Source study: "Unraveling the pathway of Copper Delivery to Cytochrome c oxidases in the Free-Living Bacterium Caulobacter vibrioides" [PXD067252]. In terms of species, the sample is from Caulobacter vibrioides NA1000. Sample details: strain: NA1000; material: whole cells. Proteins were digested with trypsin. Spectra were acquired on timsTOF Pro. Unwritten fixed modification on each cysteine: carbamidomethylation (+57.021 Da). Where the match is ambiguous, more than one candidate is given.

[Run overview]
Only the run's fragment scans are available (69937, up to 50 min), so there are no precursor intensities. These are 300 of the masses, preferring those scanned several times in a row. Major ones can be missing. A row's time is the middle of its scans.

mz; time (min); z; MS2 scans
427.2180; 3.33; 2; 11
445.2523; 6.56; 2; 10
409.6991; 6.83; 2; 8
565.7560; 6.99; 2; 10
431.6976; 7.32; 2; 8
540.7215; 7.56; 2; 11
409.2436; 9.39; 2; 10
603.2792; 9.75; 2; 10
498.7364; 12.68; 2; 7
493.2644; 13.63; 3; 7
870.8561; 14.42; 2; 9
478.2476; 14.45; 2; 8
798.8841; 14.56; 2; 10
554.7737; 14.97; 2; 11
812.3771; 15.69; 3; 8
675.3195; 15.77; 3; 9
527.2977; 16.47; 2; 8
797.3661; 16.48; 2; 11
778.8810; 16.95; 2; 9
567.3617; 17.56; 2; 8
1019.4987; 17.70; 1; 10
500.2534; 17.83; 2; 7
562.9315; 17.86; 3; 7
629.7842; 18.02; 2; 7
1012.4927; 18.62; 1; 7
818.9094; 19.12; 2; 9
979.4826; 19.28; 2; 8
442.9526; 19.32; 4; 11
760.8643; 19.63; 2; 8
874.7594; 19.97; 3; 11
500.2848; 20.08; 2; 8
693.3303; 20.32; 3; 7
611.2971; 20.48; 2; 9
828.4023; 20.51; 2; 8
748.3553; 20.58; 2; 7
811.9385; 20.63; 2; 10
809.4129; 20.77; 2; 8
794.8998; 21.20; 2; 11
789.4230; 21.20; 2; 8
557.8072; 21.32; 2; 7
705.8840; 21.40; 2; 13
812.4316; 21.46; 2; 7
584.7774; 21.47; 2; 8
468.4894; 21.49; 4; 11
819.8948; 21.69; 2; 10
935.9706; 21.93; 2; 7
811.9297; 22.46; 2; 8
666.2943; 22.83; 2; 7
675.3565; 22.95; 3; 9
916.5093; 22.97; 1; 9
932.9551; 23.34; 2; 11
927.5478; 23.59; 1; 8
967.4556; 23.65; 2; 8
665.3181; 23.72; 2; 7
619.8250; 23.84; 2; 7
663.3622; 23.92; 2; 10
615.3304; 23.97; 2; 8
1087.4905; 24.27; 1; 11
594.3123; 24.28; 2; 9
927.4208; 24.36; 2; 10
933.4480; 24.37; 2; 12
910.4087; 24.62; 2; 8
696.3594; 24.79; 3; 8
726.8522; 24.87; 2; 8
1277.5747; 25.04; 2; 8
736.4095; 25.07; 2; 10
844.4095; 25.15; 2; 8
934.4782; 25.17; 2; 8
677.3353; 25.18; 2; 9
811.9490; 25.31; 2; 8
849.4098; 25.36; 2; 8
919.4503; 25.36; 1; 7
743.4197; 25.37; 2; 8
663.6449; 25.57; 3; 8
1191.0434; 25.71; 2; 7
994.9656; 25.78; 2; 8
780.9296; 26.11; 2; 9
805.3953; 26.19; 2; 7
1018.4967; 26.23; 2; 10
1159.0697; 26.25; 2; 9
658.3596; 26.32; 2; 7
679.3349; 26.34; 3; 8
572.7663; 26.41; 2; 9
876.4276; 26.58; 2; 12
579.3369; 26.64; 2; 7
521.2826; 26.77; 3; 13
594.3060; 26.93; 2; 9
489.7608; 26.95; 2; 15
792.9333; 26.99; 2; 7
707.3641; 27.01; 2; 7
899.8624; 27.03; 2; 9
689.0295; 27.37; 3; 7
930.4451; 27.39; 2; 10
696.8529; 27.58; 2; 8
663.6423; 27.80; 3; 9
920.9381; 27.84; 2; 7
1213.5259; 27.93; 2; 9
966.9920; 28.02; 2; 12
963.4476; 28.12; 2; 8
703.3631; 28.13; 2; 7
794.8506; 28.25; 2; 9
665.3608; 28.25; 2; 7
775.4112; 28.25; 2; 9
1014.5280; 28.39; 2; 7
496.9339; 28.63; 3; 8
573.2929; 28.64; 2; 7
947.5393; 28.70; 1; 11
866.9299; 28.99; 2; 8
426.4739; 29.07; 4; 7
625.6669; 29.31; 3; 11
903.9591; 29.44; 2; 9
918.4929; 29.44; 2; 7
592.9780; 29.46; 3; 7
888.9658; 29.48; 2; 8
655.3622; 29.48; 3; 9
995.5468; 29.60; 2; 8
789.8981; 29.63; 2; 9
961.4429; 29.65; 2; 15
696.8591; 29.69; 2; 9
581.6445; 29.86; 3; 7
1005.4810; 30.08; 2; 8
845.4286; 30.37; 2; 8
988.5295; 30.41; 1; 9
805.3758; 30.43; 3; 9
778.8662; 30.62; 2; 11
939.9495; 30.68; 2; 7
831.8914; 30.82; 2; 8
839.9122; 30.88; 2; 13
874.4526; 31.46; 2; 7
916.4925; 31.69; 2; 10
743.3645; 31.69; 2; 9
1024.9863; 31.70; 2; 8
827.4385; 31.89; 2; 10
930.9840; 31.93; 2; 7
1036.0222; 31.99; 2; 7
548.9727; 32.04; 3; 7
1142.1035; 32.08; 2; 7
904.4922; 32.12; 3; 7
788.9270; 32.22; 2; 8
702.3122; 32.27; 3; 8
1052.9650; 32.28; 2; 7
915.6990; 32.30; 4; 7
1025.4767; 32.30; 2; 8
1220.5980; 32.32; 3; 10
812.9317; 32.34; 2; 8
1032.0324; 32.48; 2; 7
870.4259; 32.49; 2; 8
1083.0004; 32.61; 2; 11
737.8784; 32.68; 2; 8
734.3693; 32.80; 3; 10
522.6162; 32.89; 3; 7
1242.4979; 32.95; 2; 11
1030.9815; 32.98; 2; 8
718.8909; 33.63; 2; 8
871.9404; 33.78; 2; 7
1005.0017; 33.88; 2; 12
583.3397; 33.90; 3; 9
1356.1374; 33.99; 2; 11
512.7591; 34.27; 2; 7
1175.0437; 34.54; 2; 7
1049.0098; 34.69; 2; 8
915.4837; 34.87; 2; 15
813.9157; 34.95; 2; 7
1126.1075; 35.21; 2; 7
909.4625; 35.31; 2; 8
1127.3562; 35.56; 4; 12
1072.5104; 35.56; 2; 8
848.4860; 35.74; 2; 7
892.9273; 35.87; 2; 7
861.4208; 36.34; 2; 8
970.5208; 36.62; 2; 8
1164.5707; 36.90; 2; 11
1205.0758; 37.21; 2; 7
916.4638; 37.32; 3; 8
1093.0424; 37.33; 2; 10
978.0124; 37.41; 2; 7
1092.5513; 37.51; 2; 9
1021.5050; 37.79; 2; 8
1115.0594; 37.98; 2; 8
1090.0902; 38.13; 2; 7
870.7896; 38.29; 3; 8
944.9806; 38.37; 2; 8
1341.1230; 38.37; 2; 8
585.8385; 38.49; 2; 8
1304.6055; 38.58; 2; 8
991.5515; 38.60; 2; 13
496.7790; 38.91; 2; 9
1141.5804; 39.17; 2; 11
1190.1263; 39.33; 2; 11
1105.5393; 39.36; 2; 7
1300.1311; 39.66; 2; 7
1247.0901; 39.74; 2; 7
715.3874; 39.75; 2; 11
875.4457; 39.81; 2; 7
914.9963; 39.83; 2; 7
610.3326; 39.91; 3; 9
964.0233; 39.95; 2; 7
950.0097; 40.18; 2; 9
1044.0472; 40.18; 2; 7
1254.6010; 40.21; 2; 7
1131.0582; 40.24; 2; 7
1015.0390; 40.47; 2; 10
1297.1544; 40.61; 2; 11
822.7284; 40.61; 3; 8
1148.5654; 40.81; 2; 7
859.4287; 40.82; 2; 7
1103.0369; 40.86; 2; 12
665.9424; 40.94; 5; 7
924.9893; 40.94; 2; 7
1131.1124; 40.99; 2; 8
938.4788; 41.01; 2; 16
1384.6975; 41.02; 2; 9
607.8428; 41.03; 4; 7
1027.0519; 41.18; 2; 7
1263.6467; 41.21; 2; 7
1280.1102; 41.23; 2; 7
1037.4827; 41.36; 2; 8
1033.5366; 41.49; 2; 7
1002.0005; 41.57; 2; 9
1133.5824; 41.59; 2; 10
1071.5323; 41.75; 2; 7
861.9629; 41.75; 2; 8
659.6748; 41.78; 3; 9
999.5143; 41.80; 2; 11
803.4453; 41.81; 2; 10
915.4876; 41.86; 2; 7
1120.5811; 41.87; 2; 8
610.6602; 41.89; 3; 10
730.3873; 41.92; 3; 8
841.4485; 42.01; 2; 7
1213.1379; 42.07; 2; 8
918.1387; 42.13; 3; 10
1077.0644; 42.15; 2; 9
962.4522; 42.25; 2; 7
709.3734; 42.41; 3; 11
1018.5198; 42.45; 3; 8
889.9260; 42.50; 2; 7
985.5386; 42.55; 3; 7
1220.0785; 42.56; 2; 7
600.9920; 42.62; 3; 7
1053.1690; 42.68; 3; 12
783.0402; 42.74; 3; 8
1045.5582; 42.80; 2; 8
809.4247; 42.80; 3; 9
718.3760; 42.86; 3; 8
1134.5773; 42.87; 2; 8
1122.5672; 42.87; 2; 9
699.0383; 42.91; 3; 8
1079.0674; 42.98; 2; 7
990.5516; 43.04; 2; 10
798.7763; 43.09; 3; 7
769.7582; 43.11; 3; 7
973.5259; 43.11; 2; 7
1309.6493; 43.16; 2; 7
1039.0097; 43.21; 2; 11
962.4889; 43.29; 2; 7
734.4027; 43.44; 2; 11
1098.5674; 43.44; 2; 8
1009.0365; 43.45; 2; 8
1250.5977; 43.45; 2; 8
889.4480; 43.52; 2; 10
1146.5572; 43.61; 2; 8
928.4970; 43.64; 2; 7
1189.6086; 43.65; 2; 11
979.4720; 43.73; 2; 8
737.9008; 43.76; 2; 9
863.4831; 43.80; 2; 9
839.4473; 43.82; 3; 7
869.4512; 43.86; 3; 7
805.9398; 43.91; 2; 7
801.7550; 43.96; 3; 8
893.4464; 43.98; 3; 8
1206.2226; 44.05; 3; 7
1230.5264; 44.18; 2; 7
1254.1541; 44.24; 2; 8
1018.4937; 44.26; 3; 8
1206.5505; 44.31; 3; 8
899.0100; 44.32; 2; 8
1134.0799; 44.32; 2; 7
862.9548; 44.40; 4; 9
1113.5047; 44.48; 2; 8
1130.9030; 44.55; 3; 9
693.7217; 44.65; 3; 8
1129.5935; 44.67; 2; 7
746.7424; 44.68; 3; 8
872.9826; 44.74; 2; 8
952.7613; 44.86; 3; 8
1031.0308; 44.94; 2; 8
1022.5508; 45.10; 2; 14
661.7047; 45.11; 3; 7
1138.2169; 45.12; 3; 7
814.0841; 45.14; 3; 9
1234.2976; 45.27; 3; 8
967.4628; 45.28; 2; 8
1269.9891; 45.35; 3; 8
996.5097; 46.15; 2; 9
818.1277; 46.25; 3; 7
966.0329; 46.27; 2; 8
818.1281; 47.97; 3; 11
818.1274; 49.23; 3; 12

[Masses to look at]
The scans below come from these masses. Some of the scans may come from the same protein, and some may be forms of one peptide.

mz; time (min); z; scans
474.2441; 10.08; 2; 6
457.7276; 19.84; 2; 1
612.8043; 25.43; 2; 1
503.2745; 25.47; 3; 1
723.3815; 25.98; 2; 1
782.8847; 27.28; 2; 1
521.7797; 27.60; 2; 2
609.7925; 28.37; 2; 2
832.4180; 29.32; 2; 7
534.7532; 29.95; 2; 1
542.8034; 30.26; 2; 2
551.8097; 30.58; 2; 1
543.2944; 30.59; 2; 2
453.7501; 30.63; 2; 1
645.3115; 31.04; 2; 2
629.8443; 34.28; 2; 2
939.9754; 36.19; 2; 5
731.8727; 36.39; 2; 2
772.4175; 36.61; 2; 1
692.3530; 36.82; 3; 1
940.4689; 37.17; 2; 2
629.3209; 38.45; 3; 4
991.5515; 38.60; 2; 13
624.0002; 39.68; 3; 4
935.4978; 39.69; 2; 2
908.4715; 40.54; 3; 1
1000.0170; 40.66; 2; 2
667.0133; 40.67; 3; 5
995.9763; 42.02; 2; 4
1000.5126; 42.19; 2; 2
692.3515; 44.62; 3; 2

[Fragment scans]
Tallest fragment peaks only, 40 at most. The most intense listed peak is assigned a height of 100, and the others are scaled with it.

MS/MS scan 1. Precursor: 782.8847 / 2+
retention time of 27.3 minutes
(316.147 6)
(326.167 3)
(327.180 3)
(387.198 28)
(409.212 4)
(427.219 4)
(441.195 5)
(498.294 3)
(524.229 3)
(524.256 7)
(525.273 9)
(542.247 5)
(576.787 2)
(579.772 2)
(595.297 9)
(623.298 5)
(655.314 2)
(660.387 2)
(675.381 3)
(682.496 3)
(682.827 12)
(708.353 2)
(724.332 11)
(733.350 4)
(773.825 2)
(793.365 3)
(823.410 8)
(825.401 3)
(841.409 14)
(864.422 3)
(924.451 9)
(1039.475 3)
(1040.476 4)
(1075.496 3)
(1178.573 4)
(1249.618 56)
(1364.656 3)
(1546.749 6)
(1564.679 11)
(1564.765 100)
Annotated peaks: 1564.77 is p; 1249.62 is y11; 387.20 is y3; 682.83 is y12^2; 724.33 is y6; 595.30 is y5; 924.45 is y8; 823.41 is y7; 524.26 is y4; 316.15 is b3; 441.20 is DPID internal; 623.30 is b6-H2O; 733.35 is y13^2; 1178.57 is b11; 427.22 is TDPI internal; 1364.66 is y12; 1039.48 is y9; 576.79 is y10^2
Leading candidate: VTDPIDTVEAHPDR, very high, 99%

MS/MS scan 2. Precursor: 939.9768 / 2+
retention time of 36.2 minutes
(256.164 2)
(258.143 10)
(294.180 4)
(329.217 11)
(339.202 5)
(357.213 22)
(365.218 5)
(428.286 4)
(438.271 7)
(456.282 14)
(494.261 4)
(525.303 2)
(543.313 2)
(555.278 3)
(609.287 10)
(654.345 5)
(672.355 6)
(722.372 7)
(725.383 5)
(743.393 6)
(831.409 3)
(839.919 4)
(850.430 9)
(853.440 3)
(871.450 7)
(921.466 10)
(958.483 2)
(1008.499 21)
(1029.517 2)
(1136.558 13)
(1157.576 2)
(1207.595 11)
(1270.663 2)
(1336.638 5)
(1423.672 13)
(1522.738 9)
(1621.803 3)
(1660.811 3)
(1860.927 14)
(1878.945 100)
Annotated peaks: 1878.95 is p; 357.21 is b4; 1008.50 is y9; 456.28 is b5; 1423.67 is y13; 1136.56 is y10; 1207.60 is y11; 329.22 is a4; 609.29 is y5; 921.47 is y8; 258.14 is b3; 1522.74 is y14; 850.43 is y7; 438.27 is b5-H2O; 722.37 is y6; 871.45 is b9; 743.39 is b8; 672.36 is b7; 725.38 is b8-H2O; 365.22 is y3; 1336.64 is y12; 654.35 is b7-H2O; 339.20 is b4-H2O; 294.18 is y2; 428.29 is a5; 839.92 is y16^2; 494.26 is y4; 831.41 is y16-NH3^2; 1660.81 is y16-H2O; 853.44 is b9-H2O; 1621.80 is y15; 525.30 is b6-H2O; 543.31 is b6; 1157.58 is b12; 1029.52 is b11; 958.48 is b10; 1270.66 is b13; 256.16 is VGV internal
Leading candidate: TVGVVSEAQSAQIDEAFK, very high, 99%

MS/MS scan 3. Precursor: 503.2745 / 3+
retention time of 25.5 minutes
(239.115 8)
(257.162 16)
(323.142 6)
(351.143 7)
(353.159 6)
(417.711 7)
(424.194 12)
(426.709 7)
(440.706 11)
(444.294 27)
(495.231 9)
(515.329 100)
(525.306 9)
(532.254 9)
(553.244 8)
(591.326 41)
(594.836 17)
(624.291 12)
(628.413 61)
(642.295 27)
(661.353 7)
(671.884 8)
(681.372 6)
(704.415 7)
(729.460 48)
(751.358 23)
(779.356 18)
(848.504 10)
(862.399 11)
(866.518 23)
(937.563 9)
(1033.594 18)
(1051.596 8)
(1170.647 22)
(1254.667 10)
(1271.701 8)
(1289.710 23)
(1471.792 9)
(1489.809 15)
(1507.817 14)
Annotated peaks: 515.33 is y5; 628.41 is y6; 729.46 is y7; 642.30 is b6; 444.29 is y4; 751.36 is a7; 1289.71 is y12; 866.52 is y8; 1170.65 is y11-H2O; 1033.59 is y10-H2O; 779.36 is b7; 594.84 is y11^2; 257.16 is y2-NH3; 1507.82 is p; 624.29 is b6-H2O; 424.19 is ATHN internal; 440.71 is b8^2; 862.40 is b8-H2O; 848.50 is y8-H2O; 937.56 is y9; 239.12 is TH internal; 1051.60 is y10; 553.24 is b5-H2O; 1271.70 is y12-H2O
Leading candidate: FATHNAHTLAAVVR, very high, 99%

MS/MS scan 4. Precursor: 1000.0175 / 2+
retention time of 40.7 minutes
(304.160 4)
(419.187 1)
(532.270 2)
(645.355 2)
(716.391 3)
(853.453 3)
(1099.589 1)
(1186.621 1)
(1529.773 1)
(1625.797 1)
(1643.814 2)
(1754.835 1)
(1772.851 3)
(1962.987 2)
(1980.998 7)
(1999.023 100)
Annotated peaks: 1999.02 is p; 304.16 is y2; 1772.85 is y16; 853.45 is y7; 716.39 is y6; 1643.81 is y15; 645.36 is y5; 532.27 is y4; 1099.59 is y9; 1754.84 is y16-H2O; 1625.80 is y15-H2O; 419.19 is y3; 1529.77 is y14; 1186.62 is y10
Leading candidate: LLENGANTSFVHALLDER, very high, 99%

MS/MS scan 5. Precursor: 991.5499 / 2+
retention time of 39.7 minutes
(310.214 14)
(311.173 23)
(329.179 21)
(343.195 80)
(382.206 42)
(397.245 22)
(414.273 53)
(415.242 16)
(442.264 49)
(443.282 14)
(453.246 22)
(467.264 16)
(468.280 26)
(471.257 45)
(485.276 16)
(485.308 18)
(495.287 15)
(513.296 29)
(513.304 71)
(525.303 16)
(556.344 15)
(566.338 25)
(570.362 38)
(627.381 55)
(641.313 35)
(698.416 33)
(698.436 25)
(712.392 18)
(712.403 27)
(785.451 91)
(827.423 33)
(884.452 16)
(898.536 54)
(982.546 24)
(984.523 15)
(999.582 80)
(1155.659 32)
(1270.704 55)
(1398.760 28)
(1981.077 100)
Annotated peaks: 785.45 is y9; 999.58 is y11; 343.20 is b4; 513.30 is b6; 1270.70 is y14; 627.38 is y7; 898.54 is y10; 414.27 is a5; 442.26 is b5; 570.36 is y6; 698.42 is y8; 827.42 is b9; 1155.66 is y13; 1398.76 is y15; 712.40 is b8; 566.34 is b7-H2O; 982.55 is p-H2O^2; 329.18 is SAAV internal; 485.31 is a6; 884.45 is b10; 495.29 is b6-H2O; 310.21 is PLV internal
Leading candidate: LSAAVAAQDGVTLSAGPLVGGK, very high, 99%

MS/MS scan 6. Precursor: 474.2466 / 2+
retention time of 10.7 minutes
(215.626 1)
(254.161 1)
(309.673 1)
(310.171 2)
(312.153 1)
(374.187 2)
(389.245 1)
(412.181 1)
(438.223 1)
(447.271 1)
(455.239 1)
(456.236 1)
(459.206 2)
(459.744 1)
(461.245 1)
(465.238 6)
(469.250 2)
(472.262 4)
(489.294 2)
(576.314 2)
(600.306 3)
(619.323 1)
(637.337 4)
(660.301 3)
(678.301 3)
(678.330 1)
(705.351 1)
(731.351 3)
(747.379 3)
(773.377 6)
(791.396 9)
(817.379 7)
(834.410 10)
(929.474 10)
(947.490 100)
Annotated peaks: 947.49 is p; 834.41 is y7; 817.38 is y7-NH3; 773.38 is b7; 465.24 is p-H2O^2; 472.26 is y4-NH3; 747.38 is y6; 489.29 is y4; 459.21 is b4; 374.19 is y6^2; 309.67 is y5^2; 312.15 is b3-H2O
Leading candidate: LSEETGRR, very high, 99%

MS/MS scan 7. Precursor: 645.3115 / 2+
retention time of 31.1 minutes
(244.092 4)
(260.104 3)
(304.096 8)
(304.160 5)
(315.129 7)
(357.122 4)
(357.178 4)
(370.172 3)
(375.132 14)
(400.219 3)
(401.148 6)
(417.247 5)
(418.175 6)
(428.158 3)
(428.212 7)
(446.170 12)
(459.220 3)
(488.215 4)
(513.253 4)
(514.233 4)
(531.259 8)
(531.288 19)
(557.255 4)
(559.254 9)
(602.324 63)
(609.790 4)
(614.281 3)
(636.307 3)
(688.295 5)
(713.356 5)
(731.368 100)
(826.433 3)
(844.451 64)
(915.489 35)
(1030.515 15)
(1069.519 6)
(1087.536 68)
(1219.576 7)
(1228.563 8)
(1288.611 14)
Annotated peaks: 731.37 is y6; 1087.54 is y10; 844.45 is y7; 602.32 is y5; 915.49 is y8; 531.29 is y4; 1030.52 is y9; 375.13 is b4; 446.17 is b5; 559.25 is b6; 531.26 is a6; 304.10 is MGD internal; 428.21 is LEAN internal; 315.13 is EAN internal; 1069.52 is y10-H2O; 418.18 is a5; 688.30 is b7; 417.25 is y3; 713.36 is y6-H2O; 304.16 is y2; 609.79 is y11^2; 357.18 is y6-H2O^2; 357.12 is b4-H2O; 244.09 is GDA internal; 826.43 is y7-H2O; 428.16 is b5-H2O; 636.31 is p-H2O^2; 400.22 is y3-NH3; 260.10 is b3
Leading candidate: AMGDALEANIER, very high, 99%

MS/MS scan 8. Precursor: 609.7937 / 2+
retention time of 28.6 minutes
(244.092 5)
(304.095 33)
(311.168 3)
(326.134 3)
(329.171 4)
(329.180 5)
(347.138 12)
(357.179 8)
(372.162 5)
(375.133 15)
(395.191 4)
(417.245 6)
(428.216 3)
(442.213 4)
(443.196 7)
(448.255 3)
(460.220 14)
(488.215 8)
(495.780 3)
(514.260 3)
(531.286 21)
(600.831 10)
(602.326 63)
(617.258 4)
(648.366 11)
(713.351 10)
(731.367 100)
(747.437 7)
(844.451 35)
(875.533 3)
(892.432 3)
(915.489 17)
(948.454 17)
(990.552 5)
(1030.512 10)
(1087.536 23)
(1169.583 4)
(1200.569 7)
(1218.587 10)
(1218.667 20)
Against scan 7, this peptide measures about 71.04 Da lighter. Recurring here: that scan's y3, y4, y5, y6, y7, y8, y9 and y10. Moved by the same mass: that scan's b4 to 304.10 (b3 here), b5 to 375.13 (b4 here), b6 to 488.22 (b5 here), b7 to 617.26 (b6 here).
Annotated peaks: 731.37 is y6; 602.33 is y5; 844.45 is y7; 304.10 is b3; 1087.54 is y10; 531.29 is y4; 915.49 is y8; 375.13 is b4; 460.22 is a5; 347.14 is a4; 1030.51 is y9; 713.35 is y6-H2O; 357.18 is y6-H2O^2; 488.22 is b5; 417.25 is y3; 244.09 is GDA internal; 617.26 is b6; 428.22 is LEAN internal; 514.26 is y4-NH3
Leading candidate: MGDALEANIER, very high, 99%

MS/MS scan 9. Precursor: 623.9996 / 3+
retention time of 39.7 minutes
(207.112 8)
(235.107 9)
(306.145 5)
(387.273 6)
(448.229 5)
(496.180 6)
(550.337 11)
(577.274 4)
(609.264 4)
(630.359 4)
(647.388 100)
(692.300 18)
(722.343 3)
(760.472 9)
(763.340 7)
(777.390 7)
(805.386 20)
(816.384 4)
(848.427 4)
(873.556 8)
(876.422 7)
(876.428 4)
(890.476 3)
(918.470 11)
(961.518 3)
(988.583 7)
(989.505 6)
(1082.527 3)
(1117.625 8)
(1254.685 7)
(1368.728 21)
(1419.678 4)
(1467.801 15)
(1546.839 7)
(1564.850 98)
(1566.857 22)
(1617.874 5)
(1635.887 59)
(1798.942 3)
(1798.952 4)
Annotated peaks: 647.39 is y5; 1564.85 is y14; 1635.89 is y15; 1368.73 is y12; 1467.80 is y13; 550.34 is y4; 760.47 is y6; 235.11 is b2; 207.11 is a2; 1117.63 is y9; 873.56 is y7; 1254.69 is y10; 988.58 is y8; 1546.84 is y14-H2O; 387.27 is y3; 448.23 is PVGGH internal; 1617.87 is y15-H2O; 306.15 is b3; 577.27 is PVGGHE internal; 630.36 is y5-NH3; 1798.95 is y16
Leading candidate: AYAPVGGHEDLLPYLVR, very high, 99%

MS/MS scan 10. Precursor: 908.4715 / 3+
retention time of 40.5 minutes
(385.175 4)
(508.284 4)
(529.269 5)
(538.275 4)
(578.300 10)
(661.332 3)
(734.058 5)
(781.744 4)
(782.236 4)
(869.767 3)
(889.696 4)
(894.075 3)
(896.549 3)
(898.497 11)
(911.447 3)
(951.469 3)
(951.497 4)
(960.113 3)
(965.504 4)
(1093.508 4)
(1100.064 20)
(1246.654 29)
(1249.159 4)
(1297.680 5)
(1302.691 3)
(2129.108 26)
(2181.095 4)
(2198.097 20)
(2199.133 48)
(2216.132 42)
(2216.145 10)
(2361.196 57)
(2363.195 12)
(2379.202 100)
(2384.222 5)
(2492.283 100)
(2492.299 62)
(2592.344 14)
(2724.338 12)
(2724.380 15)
Annotated peaks: -
Leading candidate: none found

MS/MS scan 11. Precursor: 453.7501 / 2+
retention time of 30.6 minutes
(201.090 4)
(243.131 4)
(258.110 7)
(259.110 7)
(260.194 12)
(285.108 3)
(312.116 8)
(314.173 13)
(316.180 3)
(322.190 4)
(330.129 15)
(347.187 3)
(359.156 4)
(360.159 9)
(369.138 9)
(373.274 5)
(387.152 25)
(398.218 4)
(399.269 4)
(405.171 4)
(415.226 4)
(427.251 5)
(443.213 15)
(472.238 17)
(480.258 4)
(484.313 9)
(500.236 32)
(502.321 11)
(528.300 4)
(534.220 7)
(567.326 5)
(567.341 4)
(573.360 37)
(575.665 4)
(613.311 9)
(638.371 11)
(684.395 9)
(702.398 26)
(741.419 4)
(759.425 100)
Annotated peaks: 759.43 is y7; 573.36 is y5; 702.40 is y6; 387.15 is GEAE internal; 443.21 is EAEI internal; 330.13 is EAE internal; 260.19 is y2; 502.32 is y4; 684.40 is y6-H2O; 484.31 is y4-H2O; 312.12 is EAE-H2O internal; 534.22 is b5; 427.25 is AEIL internal; 373.27 is y3; 405.17 is b4; 243.13 is EI internal; 741.42 is y7-H2O
Leading candidate: FGEAEILK, very high, 99%

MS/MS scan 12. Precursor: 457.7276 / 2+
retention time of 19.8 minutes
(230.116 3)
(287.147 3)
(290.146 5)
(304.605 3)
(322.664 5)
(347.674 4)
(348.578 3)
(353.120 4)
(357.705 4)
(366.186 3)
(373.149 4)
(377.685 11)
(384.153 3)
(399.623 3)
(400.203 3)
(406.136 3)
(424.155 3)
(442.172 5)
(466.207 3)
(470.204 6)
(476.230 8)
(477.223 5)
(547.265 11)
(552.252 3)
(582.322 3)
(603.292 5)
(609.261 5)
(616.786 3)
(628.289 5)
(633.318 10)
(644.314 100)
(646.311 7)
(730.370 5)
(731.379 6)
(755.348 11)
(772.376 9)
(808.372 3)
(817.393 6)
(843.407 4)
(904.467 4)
Annotated peaks: 644.31 is y5; 377.69 is y6-H2O^2; 755.35 is y6-NH3; 547.27 is y4; 772.38 is y6; 476.23 is y3; 470.20 is PAWD internal; 322.66 is y5^2; 290.15 is y2; 373.15 is AWD internal; 843.41 is y7
Leading candidate: AAQPAWDR, very high, 99%

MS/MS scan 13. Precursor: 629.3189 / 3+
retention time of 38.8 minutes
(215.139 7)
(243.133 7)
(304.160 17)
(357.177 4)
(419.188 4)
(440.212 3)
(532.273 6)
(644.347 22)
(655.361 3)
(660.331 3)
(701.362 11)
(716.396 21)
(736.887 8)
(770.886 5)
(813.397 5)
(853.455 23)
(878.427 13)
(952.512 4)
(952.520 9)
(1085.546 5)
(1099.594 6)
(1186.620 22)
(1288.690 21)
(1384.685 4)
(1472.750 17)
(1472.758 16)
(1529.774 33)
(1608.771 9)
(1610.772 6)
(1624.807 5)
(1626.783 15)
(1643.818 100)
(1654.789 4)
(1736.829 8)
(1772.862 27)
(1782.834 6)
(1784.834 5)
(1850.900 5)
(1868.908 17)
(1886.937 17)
Compared with scan 4, the neutral mass is about 113.09 Da lighter. Shared peaks include that scan's y4, y6, y7, y9, y10, y14, y15 and y16.
Annotated peaks: 1643.82 is y15; 1529.77 is y14; 1772.86 is y16; 853.46 is y7; 1186.62 is y10; 644.35 is y11^2; 716.40 is y6; 1472.75 is y13; 304.16 is y2; 1626.78 is y15-NH3; 878.43 is y16-NH3^2; 701.36 is y12^2; 952.52 is y8; 736.89 is y13^2; 215.14 is a2; 243.13 is b2; 1099.59 is y9; 532.27 is y4; 813.40 is y15-H2O^2; 1384.69 is y12-NH3; 357.18 is b3; 419.19 is y3
Leading candidate: LENGANTSFVHALLDER, very high, 99%

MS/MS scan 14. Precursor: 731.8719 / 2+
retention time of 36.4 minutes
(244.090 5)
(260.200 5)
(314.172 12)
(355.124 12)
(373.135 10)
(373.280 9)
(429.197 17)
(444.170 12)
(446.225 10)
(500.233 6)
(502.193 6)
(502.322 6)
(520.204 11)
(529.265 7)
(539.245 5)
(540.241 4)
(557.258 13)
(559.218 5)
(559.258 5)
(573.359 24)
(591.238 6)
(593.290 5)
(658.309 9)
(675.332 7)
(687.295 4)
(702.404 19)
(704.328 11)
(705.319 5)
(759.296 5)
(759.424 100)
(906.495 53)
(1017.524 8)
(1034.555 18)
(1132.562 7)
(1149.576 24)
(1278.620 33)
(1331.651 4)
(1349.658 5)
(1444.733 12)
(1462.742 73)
Compared with scan 11, this peptide measures about 556.24 Da heavier. The peaks in common include scan 11's y2, y3, y4, y5, y6 and y7.
Annotated peaks: 759.42 is y7; 1462.74 is p; 906.50 is y8; 1278.62 is y11; 1149.58 is y10; 573.36 is y5; 702.40 is y6; 1034.56 is y9; 429.20 is b4; 557.26 is b5; 314.17 is b3; 444.17 is AEDQ internal; 355.12 is EDQ-H2O internal; 704.33 is b6; 520.20 is EDQF internal; 373.14 is EDQ internal; 373.28 is y3; 1017.52 is y9-NH3; 529.27 is a5; 675.33 is y12^2; 1132.56 is y10-NH3; 502.32 is y4; 260.20 is y2; 1349.66 is y12; 539.25 is b5-H2O; 687.30 is b6-NH3; 1331.65 is y12-H2O
Leading candidate: LAEDQFGEAEILK, very high, 99%

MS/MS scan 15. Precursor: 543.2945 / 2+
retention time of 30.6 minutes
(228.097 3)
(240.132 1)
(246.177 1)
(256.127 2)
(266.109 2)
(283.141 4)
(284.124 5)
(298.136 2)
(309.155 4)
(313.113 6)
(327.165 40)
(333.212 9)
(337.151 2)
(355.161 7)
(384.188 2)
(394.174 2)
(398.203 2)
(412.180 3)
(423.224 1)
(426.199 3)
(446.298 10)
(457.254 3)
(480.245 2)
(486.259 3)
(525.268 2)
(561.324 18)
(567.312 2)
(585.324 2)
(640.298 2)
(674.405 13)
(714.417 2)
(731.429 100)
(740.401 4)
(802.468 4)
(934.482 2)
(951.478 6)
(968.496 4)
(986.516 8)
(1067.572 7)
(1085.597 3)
Annotated peaks: 731.43 is y7; 327.17 is a4; 561.32 is y5; 674.41 is y6; 446.30 is y4; 333.21 is y3; 986.52 is y10; 355.16 is b4; 313.11 is N(-17.03)SAG internal; 284.12 is b3; 802.47 is y8; 968.50 is y10-H2O; 412.18 is b5; 256.13 is a3; 640.30 is b7; 525.27 is b6; 266.11 is b3-H2O; 384.19 is a5; 394.17 is b5-H2O; 337.15 is b4-H2O; 246.18 is y2
Leading candidate: VN(-17.03)SAGLDLSVK, moderate, 75%

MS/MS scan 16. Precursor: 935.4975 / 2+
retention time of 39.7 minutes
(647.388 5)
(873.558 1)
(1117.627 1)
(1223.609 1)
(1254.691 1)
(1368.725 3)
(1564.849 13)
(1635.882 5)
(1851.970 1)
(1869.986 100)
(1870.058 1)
Same neutral mass as scan 9, in a different charge state and at about the same time. Recurring here: that scan's y5, y7, y9, y10, y12, y14 and y15.
Annotated peaks: 1869.99 is p; 1564.85 is y14; 1635.88 is y15; 647.39 is y5; 1368.73 is y12; 1254.69 is y10; 1117.63 is y9; 873.56 is y7; 1223.61 is b12
Leading candidate: AYAPVGGHEDLLPYLVR, high, 90%

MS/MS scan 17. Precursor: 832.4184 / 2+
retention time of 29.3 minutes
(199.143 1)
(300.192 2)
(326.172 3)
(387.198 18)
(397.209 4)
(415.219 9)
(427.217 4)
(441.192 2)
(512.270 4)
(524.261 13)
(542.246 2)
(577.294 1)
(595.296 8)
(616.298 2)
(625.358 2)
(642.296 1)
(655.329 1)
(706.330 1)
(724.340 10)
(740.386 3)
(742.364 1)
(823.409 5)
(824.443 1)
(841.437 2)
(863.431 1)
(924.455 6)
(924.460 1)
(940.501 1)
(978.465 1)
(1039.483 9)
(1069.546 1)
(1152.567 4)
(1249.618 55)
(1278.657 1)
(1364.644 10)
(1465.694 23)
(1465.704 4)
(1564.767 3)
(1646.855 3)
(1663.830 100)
Relative to scan 1, the neutral mass is about 99.07 Da heavier. Recurring here: that scan's y4, y5, y6, y7, y8, y9, y11 and y12. Moved by the same mass: scan 1's b3 to 415.22 (b4 here).
Annotated peaks: 1663.83 is p; 1249.62 is y11; 1465.69 is y13; 387.20 is y3; 524.26 is y4; 724.34 is y6; 1364.64 is y12; 1039.48 is y9; 415.22 is b4; 595.30 is y5; 924.46 is y8; 823.41 is y7; 512.27 is b5; 1152.57 is y10; 427.22 is TDPI internal; 397.21 is b4-H2O; 326.17 is DPI internal; 1564.77 is y14; 740.39 is b7; 841.44 is b8; 625.36 is b6; 300.19 is b3; 1069.55 is b10; 940.50 is b9; 706.33 is y6-H2O; 199.14 is b2; 655.33 is PIDTVE internal
Leading candidate: VVTDPIDTVEAHPDR, very high, 99%

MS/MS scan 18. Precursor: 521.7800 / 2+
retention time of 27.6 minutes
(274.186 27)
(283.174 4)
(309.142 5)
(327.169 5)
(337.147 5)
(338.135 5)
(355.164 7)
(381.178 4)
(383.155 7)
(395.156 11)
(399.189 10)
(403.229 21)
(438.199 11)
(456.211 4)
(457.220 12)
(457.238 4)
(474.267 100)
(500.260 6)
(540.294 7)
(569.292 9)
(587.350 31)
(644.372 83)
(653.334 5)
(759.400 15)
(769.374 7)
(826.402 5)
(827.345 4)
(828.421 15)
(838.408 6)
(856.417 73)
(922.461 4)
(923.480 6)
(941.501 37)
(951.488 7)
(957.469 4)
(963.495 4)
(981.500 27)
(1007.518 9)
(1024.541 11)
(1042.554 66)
Annotated peaks: 474.27 is y4; 644.37 is y6; 1042.55 is p; 941.50 is y9; 587.35 is y5; 274.19 is y2; 403.23 is y3; 759.40 is y7; 828.42 is y8; 438.20 is b5-H2O; 399.19 is b4; 569.29 is b6; 769.37 is b8; 355.16 is LS(-18.01)DG internal; 456.21 is b5; 457.24 is y4-NH3; 381.18 is b4-H2O
Leading candidate: TLS(-18.01)DGIAEVR, high, 85%

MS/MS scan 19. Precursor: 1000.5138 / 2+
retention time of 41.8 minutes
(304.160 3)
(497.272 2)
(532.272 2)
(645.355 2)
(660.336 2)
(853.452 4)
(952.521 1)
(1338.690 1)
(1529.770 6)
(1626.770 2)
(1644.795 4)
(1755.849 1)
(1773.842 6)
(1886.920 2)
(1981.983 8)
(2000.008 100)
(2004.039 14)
Compared with scan 4, this peptide measures about 0.99 Da heavier. Shared peaks include that scan's y2, y4, y5, y7 and y14. Shifted by that mass: scan 4's y15 to 1644.80, y16 to 1773.84.
Annotated peaks: 2000.01 is p; 1773.84 is y16; 1529.77 is y14; 1644.80 is y15; 853.45 is y7; 304.16 is y2; 1886.92 is y17; 645.36 is y5; 532.27 is y4; 952.52 is y8
Leading candidate: LLEN(+0.98)GANTSFVHALLDER, high, 90%

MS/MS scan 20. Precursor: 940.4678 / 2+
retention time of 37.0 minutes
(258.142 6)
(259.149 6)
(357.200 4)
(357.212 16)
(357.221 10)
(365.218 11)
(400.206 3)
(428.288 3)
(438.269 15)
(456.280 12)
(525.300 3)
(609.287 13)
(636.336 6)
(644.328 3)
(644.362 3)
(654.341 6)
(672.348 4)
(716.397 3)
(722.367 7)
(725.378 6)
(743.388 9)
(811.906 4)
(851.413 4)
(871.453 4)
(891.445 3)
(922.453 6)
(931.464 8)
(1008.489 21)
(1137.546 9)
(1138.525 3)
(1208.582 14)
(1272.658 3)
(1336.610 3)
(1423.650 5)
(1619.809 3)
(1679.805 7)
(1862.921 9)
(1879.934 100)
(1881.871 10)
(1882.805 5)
Relative to scan 2, this peptide measures about 0.98 Da heavier. The peaks in common include scan 2's b4, b5, b7, b8, b9, y3, y5 and y6. Moved by the same mass: scan 2's y7 to 851.41, y8 to 922.45, y10 to 1137.55, y11 to 1208.58.
Annotated peaks: 1879.93 is p; 357.21 is b4; 438.27 is b5-H2O; 1208.58 is y11; 609.29 is y5; 456.28 is b5; 365.22 is y3; 1137.55 is y10; 743.39 is b8; 931.46 is p-H2O^2; 1679.81 is y16; 722.37 is y6; 654.34 is b7-H2O; 725.38 is b8-H2O; 258.14 is b3; 922.45 is y8; 871.45 is b9; 851.41 is y7; 672.35 is b7; 811.91 is y15^2; 644.36 is a7; 525.30 is b6-H2O; 428.29 is a5
Leading candidate: TVGVVSEAQSAQ(+0.98)IDEAFK, very high, 98%

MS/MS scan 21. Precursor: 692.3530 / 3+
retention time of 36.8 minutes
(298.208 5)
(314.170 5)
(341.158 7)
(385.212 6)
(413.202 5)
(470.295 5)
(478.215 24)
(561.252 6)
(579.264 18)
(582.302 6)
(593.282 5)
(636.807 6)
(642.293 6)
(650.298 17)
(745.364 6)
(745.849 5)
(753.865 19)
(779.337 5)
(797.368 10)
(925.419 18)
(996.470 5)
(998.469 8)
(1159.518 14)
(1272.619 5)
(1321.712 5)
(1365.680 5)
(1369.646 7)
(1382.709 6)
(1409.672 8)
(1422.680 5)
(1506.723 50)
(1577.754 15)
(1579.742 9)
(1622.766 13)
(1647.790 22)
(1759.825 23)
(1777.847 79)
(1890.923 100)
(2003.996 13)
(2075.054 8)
Annotated peaks: 1890.92 is y17; 1777.85 is y16; 1506.72 is y13; 478.22 is y4; 1759.83 is y16-H2O; 753.87 is y13^2; 925.42 is y8; 579.26 is y5; 650.30 is y6; 1577.75 is y14; 1159.52 is y10; 2004.00 is y18; 797.37 is y7; 1409.67 is y12; 2075.05 is p; 341.16 is y3; 636.81 is y11^2; 561.25 is y5-H2O; 745.36 is y13-NH3^2; 582.30 is PHLYA internal; 996.47 is y9; 314.17 is IEA internal; 593.28 is y16^3; 1272.62 is y11; 298.21 is b3
Leading candidate: ALIEAAPHLYAQFATHNAH, very high, 99%

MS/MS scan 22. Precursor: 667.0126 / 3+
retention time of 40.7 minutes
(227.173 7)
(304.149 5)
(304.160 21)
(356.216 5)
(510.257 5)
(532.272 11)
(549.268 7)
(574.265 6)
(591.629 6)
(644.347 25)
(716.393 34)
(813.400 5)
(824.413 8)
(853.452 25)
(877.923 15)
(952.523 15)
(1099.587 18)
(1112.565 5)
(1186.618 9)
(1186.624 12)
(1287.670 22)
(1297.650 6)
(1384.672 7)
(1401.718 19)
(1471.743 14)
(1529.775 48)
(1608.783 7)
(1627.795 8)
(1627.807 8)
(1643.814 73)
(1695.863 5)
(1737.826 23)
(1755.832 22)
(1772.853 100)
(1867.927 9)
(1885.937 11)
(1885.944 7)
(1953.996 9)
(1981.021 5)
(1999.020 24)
The same neutral mass as scan 4, in a different charge state and at about the same time. The peaks in common include scan 4's y4, y6, y7, y9, y10, y14, y15 and y16.
Annotated peaks: 1772.85 is y16; 1643.81 is y15; 1529.78 is y14; 716.39 is y6; 644.35 is y11^2; 853.45 is y7; 1999.02 is p; 1755.83 is y16-NH3; 1287.67 is y11; 304.16 is y2; 1401.72 is y12; 1099.59 is y9; 877.92 is y16-H2O^2; 952.52 is y8; 1186.62 is y10; 1885.94 is y17; 532.27 is y4; 1867.93 is y17-H2O; 227.17 is b2; 1384.67 is y12-NH3; 356.22 is b3; 1695.86 is b16; 813.40 is b8; 510.26 is b5-NH3
Leading candidate: LLENGANTSFVHALLDER, very high, 99%

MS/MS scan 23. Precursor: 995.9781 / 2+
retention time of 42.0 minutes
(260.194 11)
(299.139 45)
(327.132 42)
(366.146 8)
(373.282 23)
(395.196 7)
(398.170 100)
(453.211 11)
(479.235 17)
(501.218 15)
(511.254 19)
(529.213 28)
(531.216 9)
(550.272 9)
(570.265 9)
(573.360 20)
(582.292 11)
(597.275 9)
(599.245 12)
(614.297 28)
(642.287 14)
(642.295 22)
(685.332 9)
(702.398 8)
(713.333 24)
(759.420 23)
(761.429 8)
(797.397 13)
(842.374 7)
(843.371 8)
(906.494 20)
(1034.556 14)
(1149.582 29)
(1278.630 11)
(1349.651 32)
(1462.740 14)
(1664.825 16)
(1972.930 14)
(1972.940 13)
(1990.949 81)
Against scan 14, the neutral mass is about 528.21 Da heavier. Shared peaks include scan 14's y5, y6, y7, y8, y9, y10, y11 and y12. Moved by the same mass: scan 14's b3 to 842.37 (b7 here).
Annotated peaks: 398.17 is b3; 1990.95 is p; 299.14 is a2; 327.13 is b2; 1349.65 is y12; 1149.58 is y10; 529.21 is b4; 614.30 is a5; 713.33 is b6; 373.28 is y3; 759.42 is y7; 642.30 is b5; 573.36 is y5; 906.49 is y8; 479.24 is YAML internal; 1664.83 is y15; 501.22 is a4; 1034.56 is y9; 1462.74 is y13; 797.40 is y14^2; 1278.63 is y11; 260.19 is y2; 702.40 is y6; 366.15 is YAM internal; 843.37 is b7+i; 842.37 is b7
Leading candidate: YYAMLAEDQFGEAEILK, very high, 99%

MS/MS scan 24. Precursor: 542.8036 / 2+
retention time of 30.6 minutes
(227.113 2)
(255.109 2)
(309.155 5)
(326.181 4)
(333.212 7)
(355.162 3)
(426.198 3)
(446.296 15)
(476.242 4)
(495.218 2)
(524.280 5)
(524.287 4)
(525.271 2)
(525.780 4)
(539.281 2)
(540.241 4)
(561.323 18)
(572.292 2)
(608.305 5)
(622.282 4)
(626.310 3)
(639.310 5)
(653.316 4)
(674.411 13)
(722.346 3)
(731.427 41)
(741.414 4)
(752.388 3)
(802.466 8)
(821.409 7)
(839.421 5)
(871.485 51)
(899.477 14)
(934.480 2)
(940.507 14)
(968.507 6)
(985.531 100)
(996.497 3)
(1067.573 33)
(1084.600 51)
Annotated peaks: 985.53 is y10; 871.49 is y9; 1084.60 is p; 731.43 is y7; 561.32 is y5; 446.30 is y4; 674.41 is y6; 802.47 is y8; 333.21 is y3; 821.41 is b9-H2O; 968.51 is y10-NH3; 639.31 is b7; 839.42 is b9; 524.28 is b6; 622.28 is b7-NH3; 752.39 is b8; 255.11 is NS(-18.01)A internal
Leading candidate: VNS(-18.01)AGLDLSVK, high, 90%

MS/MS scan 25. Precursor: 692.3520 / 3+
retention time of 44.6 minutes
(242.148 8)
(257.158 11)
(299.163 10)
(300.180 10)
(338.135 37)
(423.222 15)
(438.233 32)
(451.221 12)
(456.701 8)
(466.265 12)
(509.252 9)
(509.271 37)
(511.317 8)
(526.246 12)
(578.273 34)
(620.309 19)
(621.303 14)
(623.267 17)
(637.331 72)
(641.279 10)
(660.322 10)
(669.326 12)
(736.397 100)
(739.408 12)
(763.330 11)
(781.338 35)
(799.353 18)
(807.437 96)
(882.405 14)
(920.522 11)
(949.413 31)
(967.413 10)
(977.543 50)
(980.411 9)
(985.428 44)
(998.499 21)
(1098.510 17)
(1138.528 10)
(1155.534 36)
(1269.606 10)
Annotated peaks: 736.40 is y6; 807.44 is y7; 637.33 is y5; 977.54 is y9; 985.43 is b9; 509.27 is y4; 338.14 is b3-H2O; 1155.53 is b11; 438.23 is y3; 620.31 is y5-NH3; 623.27 is b6-H2O; 1098.51 is b10; 451.22 is b4-H2O; 526.25 is b5; 920.52 is y8; 967.41 is b9-H2O; 641.28 is b6; 242.15 is GLA internal
Leading candidate: EPELGDWTGLGLAVQAYQK, very high, 99%

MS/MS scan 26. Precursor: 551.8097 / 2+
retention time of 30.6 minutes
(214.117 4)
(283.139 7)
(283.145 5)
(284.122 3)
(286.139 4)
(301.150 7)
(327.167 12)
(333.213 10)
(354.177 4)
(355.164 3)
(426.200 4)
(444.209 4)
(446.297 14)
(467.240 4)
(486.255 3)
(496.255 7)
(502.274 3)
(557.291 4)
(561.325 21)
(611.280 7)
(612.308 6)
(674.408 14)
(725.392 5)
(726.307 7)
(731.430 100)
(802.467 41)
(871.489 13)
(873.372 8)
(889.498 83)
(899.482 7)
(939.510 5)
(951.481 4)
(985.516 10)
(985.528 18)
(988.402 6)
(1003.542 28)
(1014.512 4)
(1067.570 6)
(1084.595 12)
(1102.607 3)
Against scan 24, the neutral mass is about 18.01 Da heavier. Shared peaks include scan 24's y3, y4, y5, y6, y7 and y8. Moved by the same mass: that scan's y9 to 889.50, y10 to 1003.54.
Annotated peaks: 731.43 is y7; 889.50 is y9; 802.47 is y8; 1003.54 is y10; 561.33 is y5; 985.53 is y10-H2O; 674.41 is y6; 446.30 is y4; 871.49 is y9-H2O; 333.21 is y3; 301.15 is b3; 283.14 is b3-H2O; 286.14 is GLD internal; 214.12 is b2; 354.18 is b4-H2O; 502.27 is y10^2; 1102.61 is p; 284.12 is b3-NH3; 355.16 is b4-NH3
Leading candidate: VNSAGLDLSVK, very high, 99%

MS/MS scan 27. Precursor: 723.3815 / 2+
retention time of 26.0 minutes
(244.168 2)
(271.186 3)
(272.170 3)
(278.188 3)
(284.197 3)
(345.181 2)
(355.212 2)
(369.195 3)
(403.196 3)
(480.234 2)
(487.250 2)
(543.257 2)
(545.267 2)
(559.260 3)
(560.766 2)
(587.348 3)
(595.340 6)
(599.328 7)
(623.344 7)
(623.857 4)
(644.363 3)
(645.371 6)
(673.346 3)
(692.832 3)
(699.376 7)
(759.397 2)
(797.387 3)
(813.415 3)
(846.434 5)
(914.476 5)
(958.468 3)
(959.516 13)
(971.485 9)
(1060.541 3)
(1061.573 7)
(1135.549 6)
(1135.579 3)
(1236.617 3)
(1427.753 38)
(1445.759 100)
Relative to scan 18, this peptide measures about 403.20 Da heavier. Recurring here: scan 18's y5, y6 and y7.
Annotated peaks: 1445.76 is p; 959.52 is y9; 623.34 is y12^2; 846.43 is y8; 644.36 is y6; 587.35 is y5; 487.25 is b5; 759.40 is y7
Leading candidate: EAGKTLSDGIAEVR, high, 90%

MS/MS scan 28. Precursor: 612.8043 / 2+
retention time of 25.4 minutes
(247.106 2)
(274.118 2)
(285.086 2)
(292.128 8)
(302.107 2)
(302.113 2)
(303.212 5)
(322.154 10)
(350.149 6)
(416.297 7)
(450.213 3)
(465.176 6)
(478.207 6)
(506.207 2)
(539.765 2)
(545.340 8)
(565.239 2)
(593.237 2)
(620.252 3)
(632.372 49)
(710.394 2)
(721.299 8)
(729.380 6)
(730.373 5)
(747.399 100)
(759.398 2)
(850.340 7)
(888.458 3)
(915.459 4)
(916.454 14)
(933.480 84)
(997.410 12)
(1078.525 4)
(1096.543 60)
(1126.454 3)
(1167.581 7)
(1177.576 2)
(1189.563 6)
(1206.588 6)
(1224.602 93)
Annotated peaks: 747.40 is y6; 1224.60 is p; 933.48 is y7; 1096.54 is y8; 632.37 is y5; 916.45 is y7-NH3; 322.15 is YW-CO internal; 292.13 is b3; 545.34 is y4; 1167.58 is y9; 416.30 is y3; 350.15 is YW internal; 729.38 is y6-H2O; 465.18 is YWD internal; 478.21 is b4; 730.37 is y6-NH3; 303.21 is y2; 1078.53 is y8-H2O; 915.46 is y7-H2O; 450.21 is a4; 593.24 is b5; 302.11 is WD internal; 539.77 is y8-H2O^2; 565.24 is a5; 274.12 is b3-H2O
Leading candidate: GAYWDSEIKR, very high, 99%

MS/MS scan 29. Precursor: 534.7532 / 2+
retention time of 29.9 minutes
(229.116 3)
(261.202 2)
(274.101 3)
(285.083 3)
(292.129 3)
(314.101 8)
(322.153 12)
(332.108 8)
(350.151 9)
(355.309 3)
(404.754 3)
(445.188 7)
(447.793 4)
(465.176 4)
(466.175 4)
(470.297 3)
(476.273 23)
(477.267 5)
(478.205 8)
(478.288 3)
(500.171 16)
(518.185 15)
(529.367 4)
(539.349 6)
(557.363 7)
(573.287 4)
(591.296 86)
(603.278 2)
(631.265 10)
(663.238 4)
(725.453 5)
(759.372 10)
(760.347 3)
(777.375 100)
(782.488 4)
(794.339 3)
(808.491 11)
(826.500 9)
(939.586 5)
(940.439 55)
Against scan 28, the neutral mass is about 156.10 Da lighter. The peaks in common include that scan's b3 and b4. Shifted by that mass: that scan's y5 to 476.27 (y4 here), y6 to 591.30 (y5 here), y7 to 777.38 (y6 here), y8 to 940.44 (y7 here).
Annotated peaks: 777.38 is y6; 591.30 is y5; 940.44 is y7; 476.27 is y4; 518.19 is WDSE internal; 322.15 is YW-CO internal; 759.37 is y6-H2O; 350.15 is YW internal; 332.11 is DSE internal; 478.21 is b4; 573.29 is y5-H2O; 465.18 is YWD internal; 292.13 is b3; 760.35 is y6-NH3
Leading candidate: GAYWDSEIK, very high, 99%

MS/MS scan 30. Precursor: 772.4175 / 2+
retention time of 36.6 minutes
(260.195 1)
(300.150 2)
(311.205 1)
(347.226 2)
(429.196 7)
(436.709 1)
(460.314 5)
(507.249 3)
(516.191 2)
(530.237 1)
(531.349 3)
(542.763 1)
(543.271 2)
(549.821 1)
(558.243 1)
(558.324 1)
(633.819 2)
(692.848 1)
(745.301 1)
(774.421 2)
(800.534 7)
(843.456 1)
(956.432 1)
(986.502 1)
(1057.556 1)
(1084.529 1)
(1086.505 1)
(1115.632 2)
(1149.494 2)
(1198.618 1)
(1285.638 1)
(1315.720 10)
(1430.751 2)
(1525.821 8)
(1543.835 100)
Annotated peaks: 1543.84 is p; 1315.72 is y12; 429.20 is b4; 800.53 is y7; 460.31 is y4; 507.25 is b9^2; 531.35 is y5; 347.23 is y3; 1115.63 is y10; 1430.75 is y13; 633.82 is b12-H2O^2; 300.15 is b3; 558.24 is b5; 558.32 is y10^2; 1084.53 is b10; 260.20 is y2; 542.76 is b10^2; 549.82 is y10-NH3^2
Leading candidate: IDAEEADRLALSLK, very high, 99%

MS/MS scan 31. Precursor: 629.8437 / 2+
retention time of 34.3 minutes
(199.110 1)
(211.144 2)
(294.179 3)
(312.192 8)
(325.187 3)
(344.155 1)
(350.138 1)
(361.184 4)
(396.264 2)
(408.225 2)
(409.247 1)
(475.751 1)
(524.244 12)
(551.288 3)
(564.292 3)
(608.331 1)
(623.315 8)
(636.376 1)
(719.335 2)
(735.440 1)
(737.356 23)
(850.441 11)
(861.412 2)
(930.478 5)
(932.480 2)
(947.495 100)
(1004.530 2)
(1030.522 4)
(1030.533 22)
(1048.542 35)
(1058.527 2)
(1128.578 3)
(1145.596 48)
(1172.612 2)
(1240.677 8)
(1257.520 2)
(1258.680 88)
Annotated peaks: 947.50 is y8; 1258.68 is p; 1145.60 is y10; 1048.54 is y9; 737.36 is y6; 1030.53 is y9-H2O; 524.24 is y4; 850.44 is y7; 623.32 is y5; 312.19 is b3; 361.18 is y3; 1128.58 is y10-NH3; 325.19 is PIN internal; 294.18 is b3-H2O; 564.29 is y10-H2O^2; 211.14 is b2; 735.44 is b7; 636.38 is b6; 409.25 is b4; 344.16 is y3-NH3
Leading candidate: IPTPINVYGER, very high, 99%

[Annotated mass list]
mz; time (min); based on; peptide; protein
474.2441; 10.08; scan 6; LSEETGRR; putA
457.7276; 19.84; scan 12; AAQPAWDR; putA
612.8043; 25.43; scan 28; GAYWDSEIKR; putA
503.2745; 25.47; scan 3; FATHNAHTLAAVVR; putA
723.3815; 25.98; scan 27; EAGKTLSDGIAEVR; putA
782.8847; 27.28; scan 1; VTDPIDTVEAHPDR; putA
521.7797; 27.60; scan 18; TLS(-18.01)DGIAEVR; putA
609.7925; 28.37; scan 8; MGDALEANIER; putA
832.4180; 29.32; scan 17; VVTDPIDTVEAHPDR; putA
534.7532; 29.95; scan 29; GAYWDSEIK; putA
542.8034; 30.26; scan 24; VNS(-18.01)AGLDLSVK; putA
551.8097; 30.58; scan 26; VNSAGLDLSVK; putA
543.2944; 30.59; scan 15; VN(-17.03)SAGLDLSVK (uncertain); putA, if the peptide is right
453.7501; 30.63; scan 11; FGEAEILK; putA
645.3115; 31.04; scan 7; AMGDALEANIER; putA
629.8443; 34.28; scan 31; IPTPINVYGER; putA
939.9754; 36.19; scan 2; TVGVVSEAQSAQIDEAFK; putA
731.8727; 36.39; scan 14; LAEDQFGEAEILK; putA
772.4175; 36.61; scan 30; IDAEEADRLALSLK; putA
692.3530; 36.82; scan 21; ALIEAAPHLYAQFATHNAH; putA
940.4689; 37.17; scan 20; TVGVVSEAQSAQ(+0.98)IDEAFK; putA
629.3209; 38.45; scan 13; LENGANTSFVHALLDER; putA
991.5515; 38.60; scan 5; LSAAVAAQDGVTLSAGPLVGGK; putA
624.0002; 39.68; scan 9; AYAPVGGHEDLLPYLVR; putA
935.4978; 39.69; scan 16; AYAPVGGHEDLLPYLVR; putA
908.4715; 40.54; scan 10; not assigned; -
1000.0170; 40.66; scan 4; LLENGANTSFVHALLDER; putA
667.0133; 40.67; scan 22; LLENGANTSFVHALLDER; putA
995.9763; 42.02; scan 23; YYAMLAEDQFGEAEILK; putA
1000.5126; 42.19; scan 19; LLEN(+0.98)GANTSFVHALLDER; putA
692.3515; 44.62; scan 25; EPELGDWTGLGLAVQAYQK; putA

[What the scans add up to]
- Scans 1, 2, 3, 4, 5, 6, 7, 8, 9, 11, 12, 13, 14, 16, 17, 18, 19, 20, 21, 22, 23, 24, 25, 26, 27, 28, 29, 30 and 31: 24 peptides of Bifunctional protein PutA (putA, A0A0H3C5Q1). These scans cover residues 277-290, 298-316, 328-335, 343-352, 380-405, 441-457, 459-476, 482-496, 500-510, 512-522, 528-549, 568-585, 589-596, 608-619, 627-640 and 648-664 of its 1029 residues. Scan 15 may belong here too.